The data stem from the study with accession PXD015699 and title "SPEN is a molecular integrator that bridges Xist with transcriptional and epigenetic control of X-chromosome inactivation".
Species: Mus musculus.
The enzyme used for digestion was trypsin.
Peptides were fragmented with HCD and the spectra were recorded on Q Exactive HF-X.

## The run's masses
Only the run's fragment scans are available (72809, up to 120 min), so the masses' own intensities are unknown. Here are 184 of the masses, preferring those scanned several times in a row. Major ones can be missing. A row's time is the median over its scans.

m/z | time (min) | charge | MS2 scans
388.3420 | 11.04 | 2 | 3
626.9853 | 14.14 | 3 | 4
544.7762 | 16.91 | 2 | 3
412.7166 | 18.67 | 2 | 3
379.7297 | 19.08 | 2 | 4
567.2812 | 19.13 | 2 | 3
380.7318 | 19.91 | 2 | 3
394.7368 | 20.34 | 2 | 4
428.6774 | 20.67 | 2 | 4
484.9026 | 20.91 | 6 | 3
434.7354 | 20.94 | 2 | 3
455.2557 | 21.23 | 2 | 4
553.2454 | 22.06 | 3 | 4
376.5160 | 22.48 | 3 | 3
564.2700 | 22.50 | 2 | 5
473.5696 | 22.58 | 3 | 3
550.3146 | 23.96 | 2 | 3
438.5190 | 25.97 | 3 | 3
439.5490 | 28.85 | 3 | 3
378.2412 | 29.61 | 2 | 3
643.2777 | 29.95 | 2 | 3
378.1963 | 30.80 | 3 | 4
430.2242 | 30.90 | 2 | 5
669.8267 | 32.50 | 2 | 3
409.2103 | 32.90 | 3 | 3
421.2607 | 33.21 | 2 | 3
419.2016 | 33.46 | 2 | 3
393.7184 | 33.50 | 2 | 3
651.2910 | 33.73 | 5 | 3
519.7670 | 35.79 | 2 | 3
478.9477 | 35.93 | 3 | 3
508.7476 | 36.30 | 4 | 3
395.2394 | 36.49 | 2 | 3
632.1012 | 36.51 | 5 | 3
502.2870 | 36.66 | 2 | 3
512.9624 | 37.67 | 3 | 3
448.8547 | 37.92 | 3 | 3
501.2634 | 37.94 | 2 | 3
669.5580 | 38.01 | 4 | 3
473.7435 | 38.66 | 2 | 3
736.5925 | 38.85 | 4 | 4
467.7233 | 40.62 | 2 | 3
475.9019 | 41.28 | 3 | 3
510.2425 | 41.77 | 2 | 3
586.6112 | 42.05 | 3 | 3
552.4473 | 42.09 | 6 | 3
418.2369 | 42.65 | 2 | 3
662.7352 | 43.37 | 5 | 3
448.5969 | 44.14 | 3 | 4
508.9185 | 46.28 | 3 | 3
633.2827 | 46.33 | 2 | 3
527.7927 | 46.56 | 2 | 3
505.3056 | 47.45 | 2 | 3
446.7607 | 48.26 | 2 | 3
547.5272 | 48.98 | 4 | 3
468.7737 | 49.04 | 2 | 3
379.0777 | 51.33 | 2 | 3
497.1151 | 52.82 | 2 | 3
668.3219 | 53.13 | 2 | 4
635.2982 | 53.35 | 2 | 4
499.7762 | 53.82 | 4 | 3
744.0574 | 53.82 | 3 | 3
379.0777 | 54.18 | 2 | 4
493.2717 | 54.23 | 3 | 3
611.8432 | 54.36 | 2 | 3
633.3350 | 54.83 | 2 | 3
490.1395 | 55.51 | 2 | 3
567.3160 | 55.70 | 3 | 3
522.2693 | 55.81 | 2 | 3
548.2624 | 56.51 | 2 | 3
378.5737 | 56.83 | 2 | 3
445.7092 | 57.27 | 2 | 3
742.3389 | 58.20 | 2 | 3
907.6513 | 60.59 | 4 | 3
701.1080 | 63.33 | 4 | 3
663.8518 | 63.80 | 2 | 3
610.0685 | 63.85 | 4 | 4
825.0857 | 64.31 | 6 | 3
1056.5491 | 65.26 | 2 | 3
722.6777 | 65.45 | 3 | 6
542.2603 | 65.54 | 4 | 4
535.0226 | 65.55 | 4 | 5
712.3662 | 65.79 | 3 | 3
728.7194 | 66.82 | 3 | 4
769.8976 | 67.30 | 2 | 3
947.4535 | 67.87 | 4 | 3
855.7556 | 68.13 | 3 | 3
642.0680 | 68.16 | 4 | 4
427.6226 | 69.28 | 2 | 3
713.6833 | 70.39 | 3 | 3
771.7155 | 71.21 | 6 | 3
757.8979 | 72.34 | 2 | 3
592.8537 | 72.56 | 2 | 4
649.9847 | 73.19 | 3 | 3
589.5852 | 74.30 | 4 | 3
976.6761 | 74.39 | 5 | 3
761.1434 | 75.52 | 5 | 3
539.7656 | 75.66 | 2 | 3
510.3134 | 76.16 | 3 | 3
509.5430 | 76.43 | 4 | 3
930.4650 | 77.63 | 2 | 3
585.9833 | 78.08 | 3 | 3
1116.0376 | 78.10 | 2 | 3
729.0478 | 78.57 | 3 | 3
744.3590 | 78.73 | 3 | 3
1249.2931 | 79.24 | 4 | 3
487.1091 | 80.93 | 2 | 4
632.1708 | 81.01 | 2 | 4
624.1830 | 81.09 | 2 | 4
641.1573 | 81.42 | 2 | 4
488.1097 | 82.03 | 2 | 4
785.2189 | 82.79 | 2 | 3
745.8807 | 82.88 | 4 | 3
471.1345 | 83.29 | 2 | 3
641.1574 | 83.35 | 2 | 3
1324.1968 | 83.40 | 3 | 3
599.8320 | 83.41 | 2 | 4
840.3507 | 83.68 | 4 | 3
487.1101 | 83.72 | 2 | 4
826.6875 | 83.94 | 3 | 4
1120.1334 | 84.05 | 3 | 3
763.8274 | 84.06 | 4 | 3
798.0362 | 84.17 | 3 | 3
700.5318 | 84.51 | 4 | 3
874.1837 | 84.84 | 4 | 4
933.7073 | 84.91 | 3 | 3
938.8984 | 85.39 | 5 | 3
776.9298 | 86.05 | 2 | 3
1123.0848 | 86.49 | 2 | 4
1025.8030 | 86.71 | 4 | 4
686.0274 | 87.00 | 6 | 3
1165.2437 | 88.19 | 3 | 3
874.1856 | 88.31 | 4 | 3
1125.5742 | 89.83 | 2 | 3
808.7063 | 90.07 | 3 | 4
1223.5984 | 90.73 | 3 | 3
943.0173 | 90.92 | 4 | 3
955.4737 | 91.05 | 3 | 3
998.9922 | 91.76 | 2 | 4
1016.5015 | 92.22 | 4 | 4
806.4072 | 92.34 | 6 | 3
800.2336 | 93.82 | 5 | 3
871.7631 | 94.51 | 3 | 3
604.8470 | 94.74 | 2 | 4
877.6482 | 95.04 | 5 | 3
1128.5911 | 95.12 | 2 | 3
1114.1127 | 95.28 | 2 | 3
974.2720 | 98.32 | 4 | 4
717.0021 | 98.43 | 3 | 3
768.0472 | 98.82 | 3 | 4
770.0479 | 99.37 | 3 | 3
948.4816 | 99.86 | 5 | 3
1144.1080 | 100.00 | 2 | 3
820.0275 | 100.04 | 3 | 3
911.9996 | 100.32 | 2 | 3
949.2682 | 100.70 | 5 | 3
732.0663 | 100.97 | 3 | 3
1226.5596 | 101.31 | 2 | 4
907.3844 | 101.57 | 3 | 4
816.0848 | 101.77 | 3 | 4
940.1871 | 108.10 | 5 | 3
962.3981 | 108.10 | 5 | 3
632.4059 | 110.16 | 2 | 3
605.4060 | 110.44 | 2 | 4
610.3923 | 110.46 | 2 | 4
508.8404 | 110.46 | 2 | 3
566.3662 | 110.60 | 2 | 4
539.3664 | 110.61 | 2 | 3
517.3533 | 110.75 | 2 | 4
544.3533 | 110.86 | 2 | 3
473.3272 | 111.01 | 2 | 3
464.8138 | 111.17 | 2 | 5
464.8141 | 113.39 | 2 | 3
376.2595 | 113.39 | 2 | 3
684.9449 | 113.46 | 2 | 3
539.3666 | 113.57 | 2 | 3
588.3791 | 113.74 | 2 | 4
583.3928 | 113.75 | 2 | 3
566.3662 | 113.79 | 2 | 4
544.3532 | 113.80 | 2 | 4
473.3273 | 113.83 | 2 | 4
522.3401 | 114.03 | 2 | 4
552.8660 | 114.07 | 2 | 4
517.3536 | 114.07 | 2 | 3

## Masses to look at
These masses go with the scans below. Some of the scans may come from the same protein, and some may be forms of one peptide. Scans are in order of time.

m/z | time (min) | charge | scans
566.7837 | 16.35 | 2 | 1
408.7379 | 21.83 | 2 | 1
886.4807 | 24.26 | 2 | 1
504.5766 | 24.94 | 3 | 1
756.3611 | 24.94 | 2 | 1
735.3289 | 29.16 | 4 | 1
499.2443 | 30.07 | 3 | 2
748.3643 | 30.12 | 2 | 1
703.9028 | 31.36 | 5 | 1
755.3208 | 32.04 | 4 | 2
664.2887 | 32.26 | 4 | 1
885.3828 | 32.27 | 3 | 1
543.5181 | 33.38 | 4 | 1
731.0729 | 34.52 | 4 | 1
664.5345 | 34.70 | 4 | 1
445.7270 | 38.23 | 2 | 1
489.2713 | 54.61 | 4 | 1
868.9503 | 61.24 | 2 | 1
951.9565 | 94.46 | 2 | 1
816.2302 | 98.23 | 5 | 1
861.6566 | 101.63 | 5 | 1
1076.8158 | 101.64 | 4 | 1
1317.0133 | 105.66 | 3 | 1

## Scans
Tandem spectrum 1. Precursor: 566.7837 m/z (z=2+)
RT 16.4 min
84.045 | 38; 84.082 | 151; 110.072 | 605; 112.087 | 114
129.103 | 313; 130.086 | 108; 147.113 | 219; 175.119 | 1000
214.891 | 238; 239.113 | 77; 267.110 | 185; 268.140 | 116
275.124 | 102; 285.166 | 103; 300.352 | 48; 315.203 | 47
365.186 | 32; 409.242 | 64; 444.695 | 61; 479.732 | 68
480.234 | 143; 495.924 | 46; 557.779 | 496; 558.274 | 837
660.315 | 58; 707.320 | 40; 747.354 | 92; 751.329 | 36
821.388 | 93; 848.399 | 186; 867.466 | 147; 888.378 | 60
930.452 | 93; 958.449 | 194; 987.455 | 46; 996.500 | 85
Marked peaks: 175.119 y1, 660.315 y6, 747.354 y7, 848.399 y8, 285.166 b2, 821.388 b8, 958.449 b9, 479.732 b9²⁺, 268.140 b2-NH3, 930.452 a9, 557.779 precursor-H2O²⁺, 558.274 precursor-NH3²⁺, 84.045 imm(Q-NH3), 110.072 imm(H), 112.087 imm(R-NH3)
Match: QRTSGSGFHR 0.99
Source protein: Pre-mRNA-splicing regulator WTAP (Wtap, Q9ER69)
Another precursor seems to contribute: HESQKDYVK [z=2] - 147.113 y1, 267.110 b2, 409.242 y3, 888.378 b7, 987.455 b8, 996.500 y8

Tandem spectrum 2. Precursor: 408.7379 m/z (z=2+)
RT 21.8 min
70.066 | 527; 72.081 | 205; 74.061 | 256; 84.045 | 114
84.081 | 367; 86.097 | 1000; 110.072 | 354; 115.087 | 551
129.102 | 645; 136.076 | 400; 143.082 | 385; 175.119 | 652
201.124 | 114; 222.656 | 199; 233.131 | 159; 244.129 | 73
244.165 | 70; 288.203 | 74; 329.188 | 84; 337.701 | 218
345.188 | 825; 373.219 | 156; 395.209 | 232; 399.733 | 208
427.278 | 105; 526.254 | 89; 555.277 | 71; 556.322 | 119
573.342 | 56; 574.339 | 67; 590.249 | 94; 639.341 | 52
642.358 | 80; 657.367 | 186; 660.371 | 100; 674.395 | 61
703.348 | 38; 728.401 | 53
Marked peaks: 175.119 y1, 288.203 y2, 660.371 y6, 345.188 b3, 642.358 b6, 399.733 precursor-H2O²⁺, 70.066 imm(P), 74.061 imm(T), 86.097 imm(L/I)
Match: RTSSPLR 0.50 or AATLRER 0.10
Another sequence also explains some of the peaks.

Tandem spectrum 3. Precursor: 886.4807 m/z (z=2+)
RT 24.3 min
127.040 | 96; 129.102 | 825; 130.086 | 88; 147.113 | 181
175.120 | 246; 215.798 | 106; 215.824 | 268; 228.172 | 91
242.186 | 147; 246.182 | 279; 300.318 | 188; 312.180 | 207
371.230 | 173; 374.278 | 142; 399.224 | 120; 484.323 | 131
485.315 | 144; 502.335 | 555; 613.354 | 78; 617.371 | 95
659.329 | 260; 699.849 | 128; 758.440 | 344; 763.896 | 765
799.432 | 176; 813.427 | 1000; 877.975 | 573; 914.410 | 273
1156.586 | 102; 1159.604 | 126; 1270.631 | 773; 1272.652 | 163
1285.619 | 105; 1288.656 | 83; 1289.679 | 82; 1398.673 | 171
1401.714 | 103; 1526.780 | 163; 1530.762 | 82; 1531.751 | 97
Marked peaks: 147.113 y1, 246.182 y2, 374.278 y3, 502.335 y4, 617.371 y5, 1159.604 y9, 1288.656 y10, 1401.714 y11, 1530.762 y12, 242.186 b2, 371.230 b3, 613.354 b5, 1270.631 b10, 1398.673 b11, 699.849 b11²⁺, 1526.780 b12, 763.896 b12²⁺, 813.427 b13²⁺, 129.102 y1-H2O, 130.086 y1-NH3, 228.172 y2-H2O, 484.323 y4-H2O, 485.315 y4-NH3, 877.975 precursor-NH3²⁺
Match: IKELEQEREDQKVK 0.99
Source protein: Survival of motor neuron-related-splicing factor 30 (Smndc1, Q8BGT7)

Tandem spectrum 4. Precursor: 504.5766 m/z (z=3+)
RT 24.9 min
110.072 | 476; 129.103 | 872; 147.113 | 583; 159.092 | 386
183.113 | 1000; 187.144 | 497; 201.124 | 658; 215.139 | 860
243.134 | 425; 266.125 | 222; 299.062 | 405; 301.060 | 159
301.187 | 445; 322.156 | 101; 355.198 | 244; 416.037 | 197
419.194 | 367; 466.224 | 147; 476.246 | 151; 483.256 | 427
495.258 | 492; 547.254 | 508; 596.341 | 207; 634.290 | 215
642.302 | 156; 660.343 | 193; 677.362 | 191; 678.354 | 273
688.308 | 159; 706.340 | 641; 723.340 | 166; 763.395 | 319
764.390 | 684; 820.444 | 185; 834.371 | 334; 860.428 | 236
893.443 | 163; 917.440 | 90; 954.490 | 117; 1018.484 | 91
Marked peaks: 419.194 y3, 547.254 y4, 660.343 y5, 917.440 y7, 1018.484 y8, 642.302 y11²⁺, 355.198 y3-CH4SO, 483.256 y4-CH4SO, 596.341 y5-CH4SO, 322.156 y5-NH3²⁺, 954.490 y8-CH4SO, 834.371 b8-H2O, 201.124 a2, 266.125 internal-AGH, 110.072 imm(H)
Match: EVAGHTEQLQM(+15.99)SR(+10.01) 0.99

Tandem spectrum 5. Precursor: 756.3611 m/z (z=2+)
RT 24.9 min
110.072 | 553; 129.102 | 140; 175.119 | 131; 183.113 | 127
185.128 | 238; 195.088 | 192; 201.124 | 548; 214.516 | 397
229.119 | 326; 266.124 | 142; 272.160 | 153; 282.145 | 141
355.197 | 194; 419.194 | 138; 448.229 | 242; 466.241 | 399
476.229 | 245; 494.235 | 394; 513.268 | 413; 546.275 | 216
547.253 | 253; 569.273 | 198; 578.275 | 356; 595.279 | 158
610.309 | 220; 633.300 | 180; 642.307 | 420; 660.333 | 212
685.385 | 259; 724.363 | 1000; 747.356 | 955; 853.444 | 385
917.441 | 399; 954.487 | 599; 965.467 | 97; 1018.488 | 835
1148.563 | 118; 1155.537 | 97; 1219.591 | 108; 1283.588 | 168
The same neutral mass as scan 4, at another charge and at about the same time. Recurring here: that scan's y3, y4, y5, y7, y8 and y11²⁺.
Marked peaks: 185.128 y1, 272.160 y2, 419.194 y3, 547.253 y4, 660.333 y5, 917.441 y7, 1018.488 y8, 1155.537 y9, 578.275 y9²⁺, 1283.588 y11, 642.307 y11²⁺, 229.119 b2, 494.235 b5, 595.279 b6, 965.467 b9, 355.197 y3-CH4SO, 853.444 y7-CH4SO, 954.487 y8-CH4SO, 546.275 y9-CH4SO²⁺, 569.273 y9-H2O²⁺, 1148.563 y10-CH4SO, 610.309 y11-CH4SO²⁺, 633.300 y11-H2O²⁺, 282.145 b3-H2O, 476.229 b5-H2O, 201.124 a2, 466.241 a5, 724.363 precursor-CH4SO²⁺, 747.356 precursor-H2O²⁺, 195.088 internal-GH, 266.124 internal-AGH, 110.072 imm(H)
Match: EVAGHTEQLQM(+15.99)SR(+10.01) 0.99

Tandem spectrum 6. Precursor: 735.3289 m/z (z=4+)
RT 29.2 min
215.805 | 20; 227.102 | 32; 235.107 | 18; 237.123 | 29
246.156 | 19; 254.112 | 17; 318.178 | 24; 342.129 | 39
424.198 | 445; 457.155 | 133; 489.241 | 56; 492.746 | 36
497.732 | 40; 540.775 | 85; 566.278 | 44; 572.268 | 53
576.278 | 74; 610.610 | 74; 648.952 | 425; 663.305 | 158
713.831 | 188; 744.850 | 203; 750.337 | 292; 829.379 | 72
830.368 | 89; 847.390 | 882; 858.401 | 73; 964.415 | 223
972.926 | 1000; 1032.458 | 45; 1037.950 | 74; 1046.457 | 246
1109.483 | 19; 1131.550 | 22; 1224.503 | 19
Marked peaks: 318.178 y3, 489.241 y5, 576.278 y6, 663.305 y7, 750.337 y8, 847.390 y9, 424.198 y9²⁺, 497.732 y10²⁺, 1109.483 y11, 1224.503 y12, 237.123 b4²⁺, 744.850 b14²⁺, 572.268 b16³⁺, 610.610 b17³⁺, 972.926 b18²⁺, 648.952 b18³⁺, 1046.457 b19²⁺, 829.379 y9-H2O, 830.368 y9-NH3, 964.415 b18-NH3²⁺, 1037.950 b19-NH3²⁺, 227.102 internal-PE, 342.129 internal-PED, 457.155 internal-PEDD
Match: QRTSGSGFHREGSTPEDDFPSSSGNGNK 0.90
Source protein: Pre-mRNA-splicing regulator WTAP (Wtap, Q9ER69)

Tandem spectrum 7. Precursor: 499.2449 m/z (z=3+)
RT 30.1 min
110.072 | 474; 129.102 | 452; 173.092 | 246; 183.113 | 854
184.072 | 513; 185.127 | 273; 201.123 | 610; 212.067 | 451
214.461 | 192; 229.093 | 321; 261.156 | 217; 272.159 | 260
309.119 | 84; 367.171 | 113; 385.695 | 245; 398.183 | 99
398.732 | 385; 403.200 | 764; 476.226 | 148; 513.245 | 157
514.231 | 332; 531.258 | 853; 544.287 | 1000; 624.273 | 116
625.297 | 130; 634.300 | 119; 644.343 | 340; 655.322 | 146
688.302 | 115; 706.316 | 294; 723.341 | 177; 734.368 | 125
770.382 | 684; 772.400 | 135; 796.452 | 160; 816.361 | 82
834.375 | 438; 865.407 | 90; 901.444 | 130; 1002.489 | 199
Against scan 5, the neutral mass is about 15.99 Da lighter. Recurring here: that scan's y1 and y2. Shifted by that mass: scan 5's y3 to 403.200, y4 to 531.258, y5 to 644.343, y7 to 901.444, y8 to 1002.489.
Marked peaks: 185.127 y1, 272.159 y2, 403.200 y3, 531.258 y4, 644.343 y5, 772.400 y6, 901.444 y7, 1002.489 y8, 513.245 y4-H2O, 514.231 y4-NH3, 625.297 y11-H2O²⁺, 476.226 b5-H2O, 706.316 b7-H2O, 834.375 b8-H2O, 201.123 a2, 367.171 internal-AGHT, 110.072 imm(H)
Match: EVAGHTEQLQMSR(+10.01) 0.99

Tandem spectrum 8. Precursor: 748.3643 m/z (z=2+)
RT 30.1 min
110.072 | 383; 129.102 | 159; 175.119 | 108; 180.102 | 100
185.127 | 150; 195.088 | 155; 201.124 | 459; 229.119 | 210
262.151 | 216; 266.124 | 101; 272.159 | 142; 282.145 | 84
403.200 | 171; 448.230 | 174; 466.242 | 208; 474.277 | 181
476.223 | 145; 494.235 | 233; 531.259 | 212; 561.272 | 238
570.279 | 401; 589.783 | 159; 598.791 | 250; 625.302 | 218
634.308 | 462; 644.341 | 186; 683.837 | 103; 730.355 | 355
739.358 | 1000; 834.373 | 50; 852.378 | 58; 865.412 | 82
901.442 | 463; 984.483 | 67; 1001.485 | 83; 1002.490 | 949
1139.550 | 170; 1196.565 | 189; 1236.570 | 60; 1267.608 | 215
The same neutral mass as scan 7, in a different charge state and at about the same time. The peaks in common include that scan's y1, y2, y3, y4, y5, y7 and y8.
Marked peaks: 185.127 y1, 272.159 y2, 403.200 y3, 531.259 y4, 644.341 y5, 901.442 y7, 1002.490 y8, 1139.550 y9, 570.279 y9²⁺, 1196.565 y10, 598.791 y10²⁺, 1267.608 y11, 634.308 y11²⁺, 683.837 y12²⁺, 229.119 b2, 494.235 b5, 852.378 b8, 984.483 y8-H2O, 561.272 y9-H2O²⁺, 589.783 y10-H2O²⁺, 625.302 y11-H2O²⁺, 282.145 b3-H2O, 476.223 b5-H2O, 834.373 b8-H2O, 201.124 a2, 466.242 a5, 739.358 precursor-H2O²⁺, 195.088 internal-GH, 266.124 internal-AGH, 110.072 imm(H)
Match: EVAGHTEQLQMSR(+10.01) 0.99

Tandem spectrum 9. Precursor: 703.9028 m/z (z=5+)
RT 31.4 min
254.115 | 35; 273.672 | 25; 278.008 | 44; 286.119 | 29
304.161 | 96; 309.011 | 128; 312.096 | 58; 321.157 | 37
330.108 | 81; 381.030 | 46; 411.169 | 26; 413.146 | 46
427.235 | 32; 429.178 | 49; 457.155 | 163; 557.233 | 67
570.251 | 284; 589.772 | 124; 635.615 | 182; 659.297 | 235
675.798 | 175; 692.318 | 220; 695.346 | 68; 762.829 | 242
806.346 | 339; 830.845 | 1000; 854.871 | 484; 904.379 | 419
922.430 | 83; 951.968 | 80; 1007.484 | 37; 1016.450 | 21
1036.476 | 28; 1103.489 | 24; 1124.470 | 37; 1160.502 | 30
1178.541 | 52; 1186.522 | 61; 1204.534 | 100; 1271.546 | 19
Marked peaks: 304.161 y2, 1007.484 y9, 1178.541 y11, 589.772 y11²⁺, 675.798 y13²⁺, 762.829 y15²⁺, 806.346 y16²⁺, 854.871 y17²⁺, 570.251 y17³⁺, 1016.450 b10, 1103.489 b11, 1204.534 b12, 830.845 b16²⁺, 904.379 b17²⁺, 1186.522 b12-H2O, 457.155 internal-PEDD
Match: TSGSGFHREGSTPEDDFPSSSGN(+0.98)GNKASNSSEER 0.90
Source protein: Pre-mRNA-splicing regulator WTAP (Wtap, Q9ER69)

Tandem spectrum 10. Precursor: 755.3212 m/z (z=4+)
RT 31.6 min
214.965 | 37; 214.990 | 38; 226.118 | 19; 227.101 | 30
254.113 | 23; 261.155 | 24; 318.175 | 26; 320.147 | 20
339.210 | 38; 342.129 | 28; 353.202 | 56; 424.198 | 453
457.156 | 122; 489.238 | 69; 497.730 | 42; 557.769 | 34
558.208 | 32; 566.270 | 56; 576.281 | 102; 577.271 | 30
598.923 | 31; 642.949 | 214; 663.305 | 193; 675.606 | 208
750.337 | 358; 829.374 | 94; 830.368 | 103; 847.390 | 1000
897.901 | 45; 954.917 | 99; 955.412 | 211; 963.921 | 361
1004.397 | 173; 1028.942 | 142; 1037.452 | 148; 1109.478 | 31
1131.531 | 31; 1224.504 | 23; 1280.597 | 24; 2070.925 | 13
Marked peaks: 261.155 y2, 318.175 y3, 489.238 y5, 576.281 y6, 663.305 y7, 750.337 y8, 847.390 y9, 424.198 y9²⁺, 497.730 y10²⁺, 1109.478 y11, 1224.504 y12, 557.769 b10²⁺, 598.923 b16³⁺, 675.606 b18³⁺, 829.374 y9-H2O, 830.368 y9-NH3, 963.921 b18-H3PO4²⁺, 1004.397 b18-NH3²⁺, 1037.452 b19-H3PO4²⁺, 227.101 internal-PE, 342.129 internal-PED, 457.156 internal-PEDD
Match: QRTSGSGFHREGST(+79.97)PEDDFPSSSGNGNK 0.40 or QRTSGSGFHREGS(+79.97)TPEDDFPSSSGNGNK 0.25 or QRTS(+79.97)GSGFHREGSTPEDDFPSSSGNGNK 0.10 or QRTSGS(+79.97)GFHREGSTPEDDFPSSSGNGNK 0.10
The doubt is over which residue is modified.
Source protein: Pre-mRNA-splicing regulator WTAP (Wtap, Q9ER69)

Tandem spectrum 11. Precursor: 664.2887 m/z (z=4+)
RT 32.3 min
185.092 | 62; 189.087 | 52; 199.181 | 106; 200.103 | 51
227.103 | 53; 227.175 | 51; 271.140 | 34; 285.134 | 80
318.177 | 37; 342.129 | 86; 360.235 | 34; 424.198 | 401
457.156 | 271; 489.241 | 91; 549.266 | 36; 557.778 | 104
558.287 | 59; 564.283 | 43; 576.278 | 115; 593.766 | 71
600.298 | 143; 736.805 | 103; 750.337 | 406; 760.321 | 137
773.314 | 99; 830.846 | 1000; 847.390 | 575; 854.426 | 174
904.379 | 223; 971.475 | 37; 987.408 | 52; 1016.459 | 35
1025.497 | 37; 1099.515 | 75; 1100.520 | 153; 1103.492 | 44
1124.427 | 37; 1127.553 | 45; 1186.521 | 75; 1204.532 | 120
Relative to scan 6, this peptide measures about 284.16 Da lighter. The peaks in common include scan 6's y3, y5, y6, y8, y9 and y9²⁺. Shifted by that mass, divided by the ion's charge: that scan's b18²⁺ to 830.846 (b16²⁺ here), b19²⁺ to 904.379 (b17²⁺ here).
Marked peaks: 318.177 y3, 489.241 y5, 576.278 y6, 750.337 y8, 847.390 y9, 424.198 y9²⁺, 189.087 b2, 1016.459 b10, 1103.492 b11, 1204.532 b12, 830.846 b16²⁺, 904.379 b17²⁺, 1186.521 b12-H2O, 593.766 b12-H2O²⁺, 987.408 b19-H2O²⁺, 185.092 internal-PS, 227.103 internal-PE, 285.134 internal-FH, 342.129 internal-PED, 457.156 internal-PEDD
Match: TSGSGFHREGSTPEDDFPSSSGNGNK 0.90
Source protein: Pre-mRNA-splicing regulator WTAP (Wtap, Q9ER69)

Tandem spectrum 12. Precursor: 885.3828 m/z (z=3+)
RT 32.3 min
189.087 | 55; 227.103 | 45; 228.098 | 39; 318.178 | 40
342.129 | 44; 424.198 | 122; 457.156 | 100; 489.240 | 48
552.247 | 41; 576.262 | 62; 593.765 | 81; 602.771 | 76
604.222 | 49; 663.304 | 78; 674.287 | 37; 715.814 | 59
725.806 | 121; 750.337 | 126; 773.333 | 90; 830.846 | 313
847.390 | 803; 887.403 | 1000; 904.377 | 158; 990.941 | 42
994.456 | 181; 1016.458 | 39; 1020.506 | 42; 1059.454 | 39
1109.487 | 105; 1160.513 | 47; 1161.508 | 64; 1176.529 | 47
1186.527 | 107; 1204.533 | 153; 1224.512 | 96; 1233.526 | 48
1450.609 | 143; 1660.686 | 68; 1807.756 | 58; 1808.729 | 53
The same neutral mass as scan 11, at another charge and at about the same time. Shared peaks include that scan's b12, b16²⁺, b17²⁺, y3, y5, y8, y9 and y9²⁺.
Marked peaks: 318.178 y3, 489.240 y5, 663.304 y7, 750.337 y8, 847.390 y9, 424.198 y9²⁺, 994.456 y10, 1109.487 y11, 1224.512 y12, 1450.609 y14, 725.806 y14²⁺, 990.941 y19²⁺, 1059.454 y20²⁺, 1161.508 y22²⁺, 1233.526 y24²⁺, 189.087 b2, 674.287 b7, 1016.458 b10, 552.247 b11²⁺, 1204.533 b12, 602.771 b12²⁺, 715.814 b14²⁺, 773.333 b15²⁺, 1660.686 b16, 830.846 b16²⁺, 1807.756 b17, 904.377 b17²⁺, 228.098 b3-H2O, 1186.527 b12-H2O, 593.765 b12-H2O²⁺, 227.103 internal-PE, 342.129 internal-PED, 457.156 internal-PEDD, 604.222 internal-PEDDF
Match: TSGSGFHREGSTPEDDFPSSSGNGNK 0.99
Source protein: Pre-mRNA-splicing regulator WTAP (Wtap, Q9ER69)

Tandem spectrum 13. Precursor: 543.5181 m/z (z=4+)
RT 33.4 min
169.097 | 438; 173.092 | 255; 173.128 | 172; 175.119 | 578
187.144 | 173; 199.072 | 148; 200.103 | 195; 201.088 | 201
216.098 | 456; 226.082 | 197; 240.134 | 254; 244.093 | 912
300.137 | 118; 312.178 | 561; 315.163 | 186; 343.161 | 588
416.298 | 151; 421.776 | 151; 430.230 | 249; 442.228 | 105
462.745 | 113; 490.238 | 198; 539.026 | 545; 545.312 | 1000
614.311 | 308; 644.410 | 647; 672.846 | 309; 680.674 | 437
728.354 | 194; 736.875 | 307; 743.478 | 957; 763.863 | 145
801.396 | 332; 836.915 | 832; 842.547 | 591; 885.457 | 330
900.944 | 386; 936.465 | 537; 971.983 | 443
Marked peaks: 672.846 y11²⁺, 736.875 y12²⁺, 801.396 y13²⁺, 836.915 y14²⁺, 900.944 y15²⁺, 936.465 y16²⁺, 971.983 y17²⁺, 680.674 y18³⁺, 300.137 b3, 240.134 internal-PAA, 442.228 internal-AEQL
Match: MPAAQAEQLAANRREEEEK 0.90
Source protein: OTU domain-containing protein 6A (Otud6a, Q6IE21)

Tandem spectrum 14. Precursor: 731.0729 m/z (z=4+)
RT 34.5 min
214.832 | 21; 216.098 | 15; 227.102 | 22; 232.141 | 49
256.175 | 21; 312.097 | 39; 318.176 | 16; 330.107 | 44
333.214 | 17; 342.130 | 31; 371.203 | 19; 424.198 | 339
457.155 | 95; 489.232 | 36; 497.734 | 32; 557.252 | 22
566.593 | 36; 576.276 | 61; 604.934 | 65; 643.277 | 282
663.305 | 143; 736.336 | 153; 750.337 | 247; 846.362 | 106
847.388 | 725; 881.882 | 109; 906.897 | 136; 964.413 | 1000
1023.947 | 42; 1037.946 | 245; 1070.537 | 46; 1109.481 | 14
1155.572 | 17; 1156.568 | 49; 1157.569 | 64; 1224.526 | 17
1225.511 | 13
Against scan 6, this peptide measures about 17.02 Da lighter. Recurring here: that scan's y3, y6, y7, y8, y9, y9²⁺, y10²⁺ and y11. Moved by the same mass, divided by the ion's charge: that scan's b14²⁺ to 736.336, b16³⁺ to 566.593, b17³⁺ to 604.934, b18²⁺ to 964.413, b18³⁺ to 643.277.
Marked peaks: 318.176 y3, 576.276 y6, 663.305 y7, 750.337 y8, 847.388 y9, 424.198 y9²⁺, 497.734 y10²⁺, 1109.481 y11, 736.336 b14²⁺, 566.593 b16³⁺, 906.897 b17²⁺, 604.934 b17³⁺, 964.413 b18²⁺, 643.277 b18³⁺, 1037.946 b19²⁺, 227.102 internal-PE, 342.130 internal-PED, 457.155 internal-PEDD
Match: (-17.03)-QRTSGSGFHREGSTPEDDFPSSSGNGNK 0.90
Source protein: Pre-mRNA-splicing regulator WTAP (Wtap, Q9ER69)

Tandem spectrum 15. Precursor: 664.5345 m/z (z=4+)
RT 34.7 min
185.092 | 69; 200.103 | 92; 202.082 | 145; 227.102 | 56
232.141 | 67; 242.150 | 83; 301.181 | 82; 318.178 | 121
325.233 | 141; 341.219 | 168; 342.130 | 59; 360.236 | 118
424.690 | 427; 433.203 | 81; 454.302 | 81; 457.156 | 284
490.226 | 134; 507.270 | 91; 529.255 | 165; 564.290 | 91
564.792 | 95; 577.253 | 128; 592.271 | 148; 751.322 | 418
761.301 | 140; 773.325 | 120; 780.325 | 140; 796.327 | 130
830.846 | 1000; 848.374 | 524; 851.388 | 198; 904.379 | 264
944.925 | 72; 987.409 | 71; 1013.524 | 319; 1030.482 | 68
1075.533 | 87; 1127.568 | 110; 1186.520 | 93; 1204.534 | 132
Against scan 12, this peptide measures about 0.98 Da heavier. The peaks in common include scan 12's b12, b15²⁺, b16²⁺, b17²⁺ and y3. Moved by the same mass, divided by the ion's charge: that scan's y5 to 490.226, y8 to 751.322, y9 to 848.374, y9²⁺ to 424.690.
Marked peaks: 318.178 y3, 433.203 y4, 490.226 y5, 577.253 y6, 751.322 y8, 848.374 y9, 424.690 y9²⁺, 1204.534 b12, 773.325 b15²⁺, 830.846 b16²⁺, 904.379 b17²⁺, 1186.520 b12-H2O, 987.409 b19-H2O²⁺, 185.092 internal-PS, 202.082 internal-GSG, 227.102 internal-PE, 342.130 internal-PED, 457.156 internal-PEDD
Match: TSGSGFHREGSTPEDDFPSSSGN(+0.98)GNK 0.85
Source protein: Pre-mRNA-splicing regulator WTAP (Wtap, Q9ER69)

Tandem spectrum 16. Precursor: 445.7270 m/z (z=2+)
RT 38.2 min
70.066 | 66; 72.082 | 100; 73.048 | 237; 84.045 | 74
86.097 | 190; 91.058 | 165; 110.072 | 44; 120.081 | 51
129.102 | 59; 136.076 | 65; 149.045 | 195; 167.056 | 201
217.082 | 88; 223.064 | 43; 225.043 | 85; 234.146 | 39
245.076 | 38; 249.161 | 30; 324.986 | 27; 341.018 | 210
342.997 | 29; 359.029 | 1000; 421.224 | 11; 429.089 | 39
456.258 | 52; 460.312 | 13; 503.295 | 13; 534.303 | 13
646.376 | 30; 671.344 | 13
Marked peaks: 234.146 y2, 460.312 y4, 646.376 y6, 245.076 b2, 129.102 y1-H2O, 217.082 a2, 84.045 imm(E-H2O), 86.097 imm(L/I)
Match: DEADLISK 0.90
Source protein: Transmembrane protein 209 (Tmem209, Q8BRG8)

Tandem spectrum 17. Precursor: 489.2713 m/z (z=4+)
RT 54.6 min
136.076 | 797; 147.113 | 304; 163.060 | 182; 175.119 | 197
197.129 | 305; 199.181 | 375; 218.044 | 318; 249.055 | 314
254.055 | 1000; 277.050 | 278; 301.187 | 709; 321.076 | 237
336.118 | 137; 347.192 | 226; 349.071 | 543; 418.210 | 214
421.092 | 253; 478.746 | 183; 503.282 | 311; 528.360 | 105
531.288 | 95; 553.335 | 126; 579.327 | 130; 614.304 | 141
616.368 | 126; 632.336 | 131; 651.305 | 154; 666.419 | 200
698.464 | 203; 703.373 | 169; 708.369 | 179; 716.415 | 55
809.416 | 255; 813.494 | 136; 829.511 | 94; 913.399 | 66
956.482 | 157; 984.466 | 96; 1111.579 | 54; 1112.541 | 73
Marked peaks: 147.113 y1, 347.192 y3, 503.282 y5, 616.368 y6, 1111.579 b9, 199.181 a2
Match: LINELNEREVQLGVAEK 0.90
Source protein: RNA-binding motif protein, X-linked 2 (Rbmx2, Q8R0F5)
Another precursor seems to contribute: KDIPVLVATDVAAR [z=3] - 175.119 y1, 531.288 y5, 553.335 b5, 632.336 y6, 666.419 b6, 703.373 y7

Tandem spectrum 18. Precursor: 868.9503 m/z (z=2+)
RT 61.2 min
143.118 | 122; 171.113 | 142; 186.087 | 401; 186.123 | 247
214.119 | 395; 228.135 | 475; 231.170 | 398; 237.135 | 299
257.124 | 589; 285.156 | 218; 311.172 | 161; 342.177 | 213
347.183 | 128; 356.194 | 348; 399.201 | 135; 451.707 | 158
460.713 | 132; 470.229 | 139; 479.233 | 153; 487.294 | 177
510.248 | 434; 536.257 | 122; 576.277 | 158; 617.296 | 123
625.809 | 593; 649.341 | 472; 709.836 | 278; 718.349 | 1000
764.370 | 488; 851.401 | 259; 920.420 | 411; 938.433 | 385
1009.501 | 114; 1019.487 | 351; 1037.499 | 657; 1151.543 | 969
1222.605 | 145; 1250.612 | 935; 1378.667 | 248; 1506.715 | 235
Marked peaks: 231.170 y2, 237.135 b2, 479.233 b4, 536.257 b5, 649.341 b6, 764.370 b7, 851.401 b8, 938.433 b9, 1037.499 b10, 1151.543 b11, 576.277 b11²⁺, 1250.612 b12, 625.809 b12²⁺, 1378.667 b13, 718.349 b14²⁺, 347.183 b3-H2O, 920.420 b9-H2O, 460.713 b9-H2O²⁺, 1019.487 b10-H2O, 510.248 b10-H2O²⁺, 617.296 b12-NH3²⁺, 709.836 b14-NH3²⁺, 1009.501 a10, 143.118 internal-GL-CO, 171.113 internal-GL, 186.087 internal-QG, 186.123 internal-VN-CO, 214.119 internal-VN, 228.135 internal-VQ, 257.124 internal-QGA, 285.156 internal-NGL, 342.177 internal-VQN, 356.194 internal-VQGA, 399.201 internal-VQNG
Match: HVQNGLDSSVNVQGAVL 0.99
Source protein: Pre-mRNA-splicing regulator WTAP (Wtap, Q9ER69)

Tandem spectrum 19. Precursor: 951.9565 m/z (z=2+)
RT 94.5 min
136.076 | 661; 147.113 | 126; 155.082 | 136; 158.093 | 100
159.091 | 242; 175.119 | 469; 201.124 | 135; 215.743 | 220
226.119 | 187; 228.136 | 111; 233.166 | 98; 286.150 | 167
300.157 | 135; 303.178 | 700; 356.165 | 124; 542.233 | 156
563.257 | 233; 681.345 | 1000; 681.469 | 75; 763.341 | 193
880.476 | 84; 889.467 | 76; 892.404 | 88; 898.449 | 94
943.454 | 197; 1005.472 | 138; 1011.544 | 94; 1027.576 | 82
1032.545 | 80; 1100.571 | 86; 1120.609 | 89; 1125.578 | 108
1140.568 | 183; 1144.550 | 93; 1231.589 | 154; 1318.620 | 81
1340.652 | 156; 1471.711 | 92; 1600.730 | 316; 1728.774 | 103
Marked peaks: 175.119 y1, 303.178 y2, 563.257 y4, 763.341 y6, 1005.472 y8, 681.345 y11²⁺, 356.165 b3, 542.233 b5, 898.449 b8, 1011.544 b9, 1140.568 b10, 1340.652 b12, 1471.711 b13, 1600.730 b14, 1728.774 b15, 158.093 y1-NH3, 286.150 y2-NH3, 1144.550 y9-NH3, 1231.589 y10-NH3, 943.454 precursor-NH3²⁺, 201.124 internal-IS, 300.157 internal-LAD
Match: (-17.03)-QMLADISRLEAEMEQR 0.99
Source protein: OTU domain-containing protein 6A (Otud6a, Q6IE21)

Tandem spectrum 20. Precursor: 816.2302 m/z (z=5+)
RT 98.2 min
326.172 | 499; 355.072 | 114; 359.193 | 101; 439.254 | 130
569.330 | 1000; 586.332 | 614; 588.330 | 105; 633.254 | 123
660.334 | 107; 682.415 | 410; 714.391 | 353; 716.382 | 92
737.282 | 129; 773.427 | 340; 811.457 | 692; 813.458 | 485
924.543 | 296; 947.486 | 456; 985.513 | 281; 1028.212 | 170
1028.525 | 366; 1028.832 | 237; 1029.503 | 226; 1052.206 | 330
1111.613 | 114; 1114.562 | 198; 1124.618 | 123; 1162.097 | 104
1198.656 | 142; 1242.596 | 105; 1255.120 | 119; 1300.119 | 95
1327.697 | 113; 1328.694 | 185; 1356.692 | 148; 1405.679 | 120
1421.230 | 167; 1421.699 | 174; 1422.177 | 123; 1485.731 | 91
Marked peaks: 359.193 y3, 569.330 y5, 682.415 y6, 811.457 y7, 924.543 y8, 1124.618 y10, 1327.697 b23²⁺, 947.486 b25³⁺, 326.172 internal-PID, 439.254 internal-LPID
Match: KIFVGGLNPEATEEKIREYFGQFGEIEAIELPIDPK 0.90
Source protein: Heterogeneous nuclear ribonucleoprotein A/B (Hnrnpab, Q99020)

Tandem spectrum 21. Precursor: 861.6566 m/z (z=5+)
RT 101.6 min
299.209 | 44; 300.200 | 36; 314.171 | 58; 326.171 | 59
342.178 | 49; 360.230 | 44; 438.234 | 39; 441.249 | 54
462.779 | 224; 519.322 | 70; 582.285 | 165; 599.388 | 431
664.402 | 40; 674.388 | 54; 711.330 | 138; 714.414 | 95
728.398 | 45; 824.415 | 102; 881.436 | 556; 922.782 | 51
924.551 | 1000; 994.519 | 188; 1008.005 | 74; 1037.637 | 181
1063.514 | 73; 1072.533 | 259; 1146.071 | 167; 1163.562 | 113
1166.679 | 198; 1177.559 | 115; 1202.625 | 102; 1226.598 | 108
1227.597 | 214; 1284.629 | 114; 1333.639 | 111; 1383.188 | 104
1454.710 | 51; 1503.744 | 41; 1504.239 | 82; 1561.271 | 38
Marked peaks: 599.388 y5, 300.200 y5²⁺, 714.414 y6, 924.551 y8, 462.779 y8²⁺, 1037.637 y9, 519.322 y9²⁺, 1166.679 y10, 360.230 b3, 1202.625 y21-NH3²⁺, 1504.239 b27-H2O²⁺, 1561.271 b28-NH3²⁺, 314.171 internal-IEA, 326.171 internal-PID, 342.178 internal-GGLN, 664.402 internal-PIDPKL
Match: IFVGGLNPEATEEKIREYFGQFGEIEAIELPIDPKLNK 0.60
Source protein: Heterogeneous nuclear ribonucleoprotein A/B (Hnrnpab, Q99020), if the peptide is right

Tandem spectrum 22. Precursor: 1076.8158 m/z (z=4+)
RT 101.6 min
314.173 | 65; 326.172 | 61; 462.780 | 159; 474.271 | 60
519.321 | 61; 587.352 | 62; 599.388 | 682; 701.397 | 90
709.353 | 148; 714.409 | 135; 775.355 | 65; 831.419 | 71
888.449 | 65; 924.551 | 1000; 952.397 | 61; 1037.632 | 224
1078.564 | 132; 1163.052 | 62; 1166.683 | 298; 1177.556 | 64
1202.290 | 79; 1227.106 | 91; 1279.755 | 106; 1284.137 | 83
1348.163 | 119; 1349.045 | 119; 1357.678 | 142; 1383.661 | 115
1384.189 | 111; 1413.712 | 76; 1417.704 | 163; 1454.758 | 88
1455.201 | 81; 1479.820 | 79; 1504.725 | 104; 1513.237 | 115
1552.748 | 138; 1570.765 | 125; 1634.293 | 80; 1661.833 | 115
Marked peaks: 599.388 y5, 714.409 y6, 924.551 y8, 462.780 y8²⁺, 1037.632 y9, 519.321 y9²⁺, 1166.683 y10, 1279.755 y11, 1479.820 y13, 474.271 b5, 587.352 b6, 701.397 b7, 1357.678 b13, 1513.237 b27²⁺, 1634.293 b29²⁺, 1348.163 b24-NH3²⁺, 1504.725 b27-NH3²⁺, 314.173 internal-IEA, 326.172 internal-PID
Match: IFVGGLNPEATEEKIREYFGQFGEIEAIELPIDPKLNK 0.90
Source protein: Heterogeneous nuclear ribonucleoprotein A/B (Hnrnpab, Q99020)

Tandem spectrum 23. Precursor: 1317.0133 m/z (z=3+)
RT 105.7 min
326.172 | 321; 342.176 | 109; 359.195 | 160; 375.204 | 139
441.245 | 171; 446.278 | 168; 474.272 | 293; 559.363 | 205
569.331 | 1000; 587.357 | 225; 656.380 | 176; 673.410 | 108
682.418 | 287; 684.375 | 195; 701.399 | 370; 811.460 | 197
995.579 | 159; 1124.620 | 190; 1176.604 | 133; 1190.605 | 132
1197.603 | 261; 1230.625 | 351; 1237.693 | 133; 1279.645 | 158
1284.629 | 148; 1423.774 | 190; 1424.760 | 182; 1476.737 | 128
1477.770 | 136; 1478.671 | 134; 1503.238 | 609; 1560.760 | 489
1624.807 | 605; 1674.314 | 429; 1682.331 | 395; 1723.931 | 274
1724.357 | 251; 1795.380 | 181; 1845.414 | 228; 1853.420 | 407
Compared with scan 20, this peptide measures about 128.10 Da lighter. Recurring here: scan 20's y3, y5, y6, y7 and y10.
Marked peaks: 359.195 y3, 569.331 y5, 682.418 y6, 811.460 y7, 995.579 y9, 1124.620 y10, 1237.693 y11, 1423.774 y13, 1624.807 y28²⁺, 474.272 b5, 587.357 b6, 701.399 b7, 1853.420 b33²⁺, 684.375 b7-NH3, 1682.331 b30-NH3²⁺, 446.278 a5, 559.363 a6, 326.172 internal-PID, 342.176 internal-GGLN
Match: IFVGGLNPEATEEKIREYFGQFGEIEAIELPIDPK 0.90
Source protein: Heterogeneous nuclear ribonucleoprotein A/B (Hnrnpab, Q99020)

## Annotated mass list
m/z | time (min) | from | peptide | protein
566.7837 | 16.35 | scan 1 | QRTSGSGFHR | Wtap
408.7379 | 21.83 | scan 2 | RTSSPLR (uncertain) | -
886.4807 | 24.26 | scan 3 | IKELEQEREDQKVK | Smndc1
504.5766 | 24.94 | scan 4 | EVAGHTEQLQM(+15.99)SR(+10.01) | -
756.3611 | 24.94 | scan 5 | EVAGHTEQLQM(+15.99)SR(+10.01) | -
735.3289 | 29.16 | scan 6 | QRTSGSGFHREGSTPEDDFPSSSGNGNK | Wtap
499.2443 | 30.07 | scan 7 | EVAGHTEQLQMSR(+10.01) | -
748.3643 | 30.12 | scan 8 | EVAGHTEQLQMSR(+10.01) | -
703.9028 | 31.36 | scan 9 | TSGSGFHREGSTPEDDFPSSSGN(+0.98)GNKASNSSEER | Wtap
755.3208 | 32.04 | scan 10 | QRTSGSGFHREGST(+79.97)PEDDFPSSSGNGNK (site uncertain) | Wtap
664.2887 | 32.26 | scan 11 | TSGSGFHREGSTPEDDFPSSSGNGNK | Wtap
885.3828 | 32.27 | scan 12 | TSGSGFHREGSTPEDDFPSSSGNGNK | Wtap
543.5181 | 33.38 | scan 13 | MPAAQAEQLAANRREEEEK | Otud6a
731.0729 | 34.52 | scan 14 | (-17.03)-QRTSGSGFHREGSTPEDDFPSSSGNGNK | Wtap
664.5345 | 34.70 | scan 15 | TSGSGFHREGSTPEDDFPSSSGN(+0.98)GNK | Wtap
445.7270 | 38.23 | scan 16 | DEADLISK | Tmem209
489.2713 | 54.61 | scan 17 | LINELNEREVQLGVAEK | Rbmx2
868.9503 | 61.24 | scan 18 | HVQNGLDSSVNVQGAVL | Wtap
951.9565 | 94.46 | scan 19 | (-17.03)-QMLADISRLEAEMEQR | Otud6a
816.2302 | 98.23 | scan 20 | KIFVGGLNPEATEEKIREYFGQFGEIEAIELPIDPK | Hnrnpab
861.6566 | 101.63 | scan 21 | IFVGGLNPEATEEKIREYFGQFGEIEAIELPIDPKLNK (uncertain) | Hnrnpab, if the peptide is right
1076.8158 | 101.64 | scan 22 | IFVGGLNPEATEEKIREYFGQFGEIEAIELPIDPKLNK | Hnrnpab
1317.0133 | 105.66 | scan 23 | IFVGGLNPEATEEKIREYFGQFGEIEAIELPIDPK | Hnrnpab

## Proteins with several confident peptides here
- Scans 1, 6, 9, 10, 11, 12, 14, 15 and 18: 5 peptides of Pre-mRNA-splicing regulator WTAP (Wtap, Q9ER69). These scans cover residues 285-320 and 380-396 of its 396 residues.
- Scans 13 and 19: 2 peptides of OTU domain-containing protein 6A (Otud6a, Q6IE21). These scans cover residues 43-58 and 114-132 of its 290 residues.
- Scans 20, 22 and 23: 3 peptides of Heterogeneous nuclear ribonucleoprotein A/B (Hnrnpab, Q99020). These scans cover residues 160-198 of its 285 residues. Scan 21 may belong here too.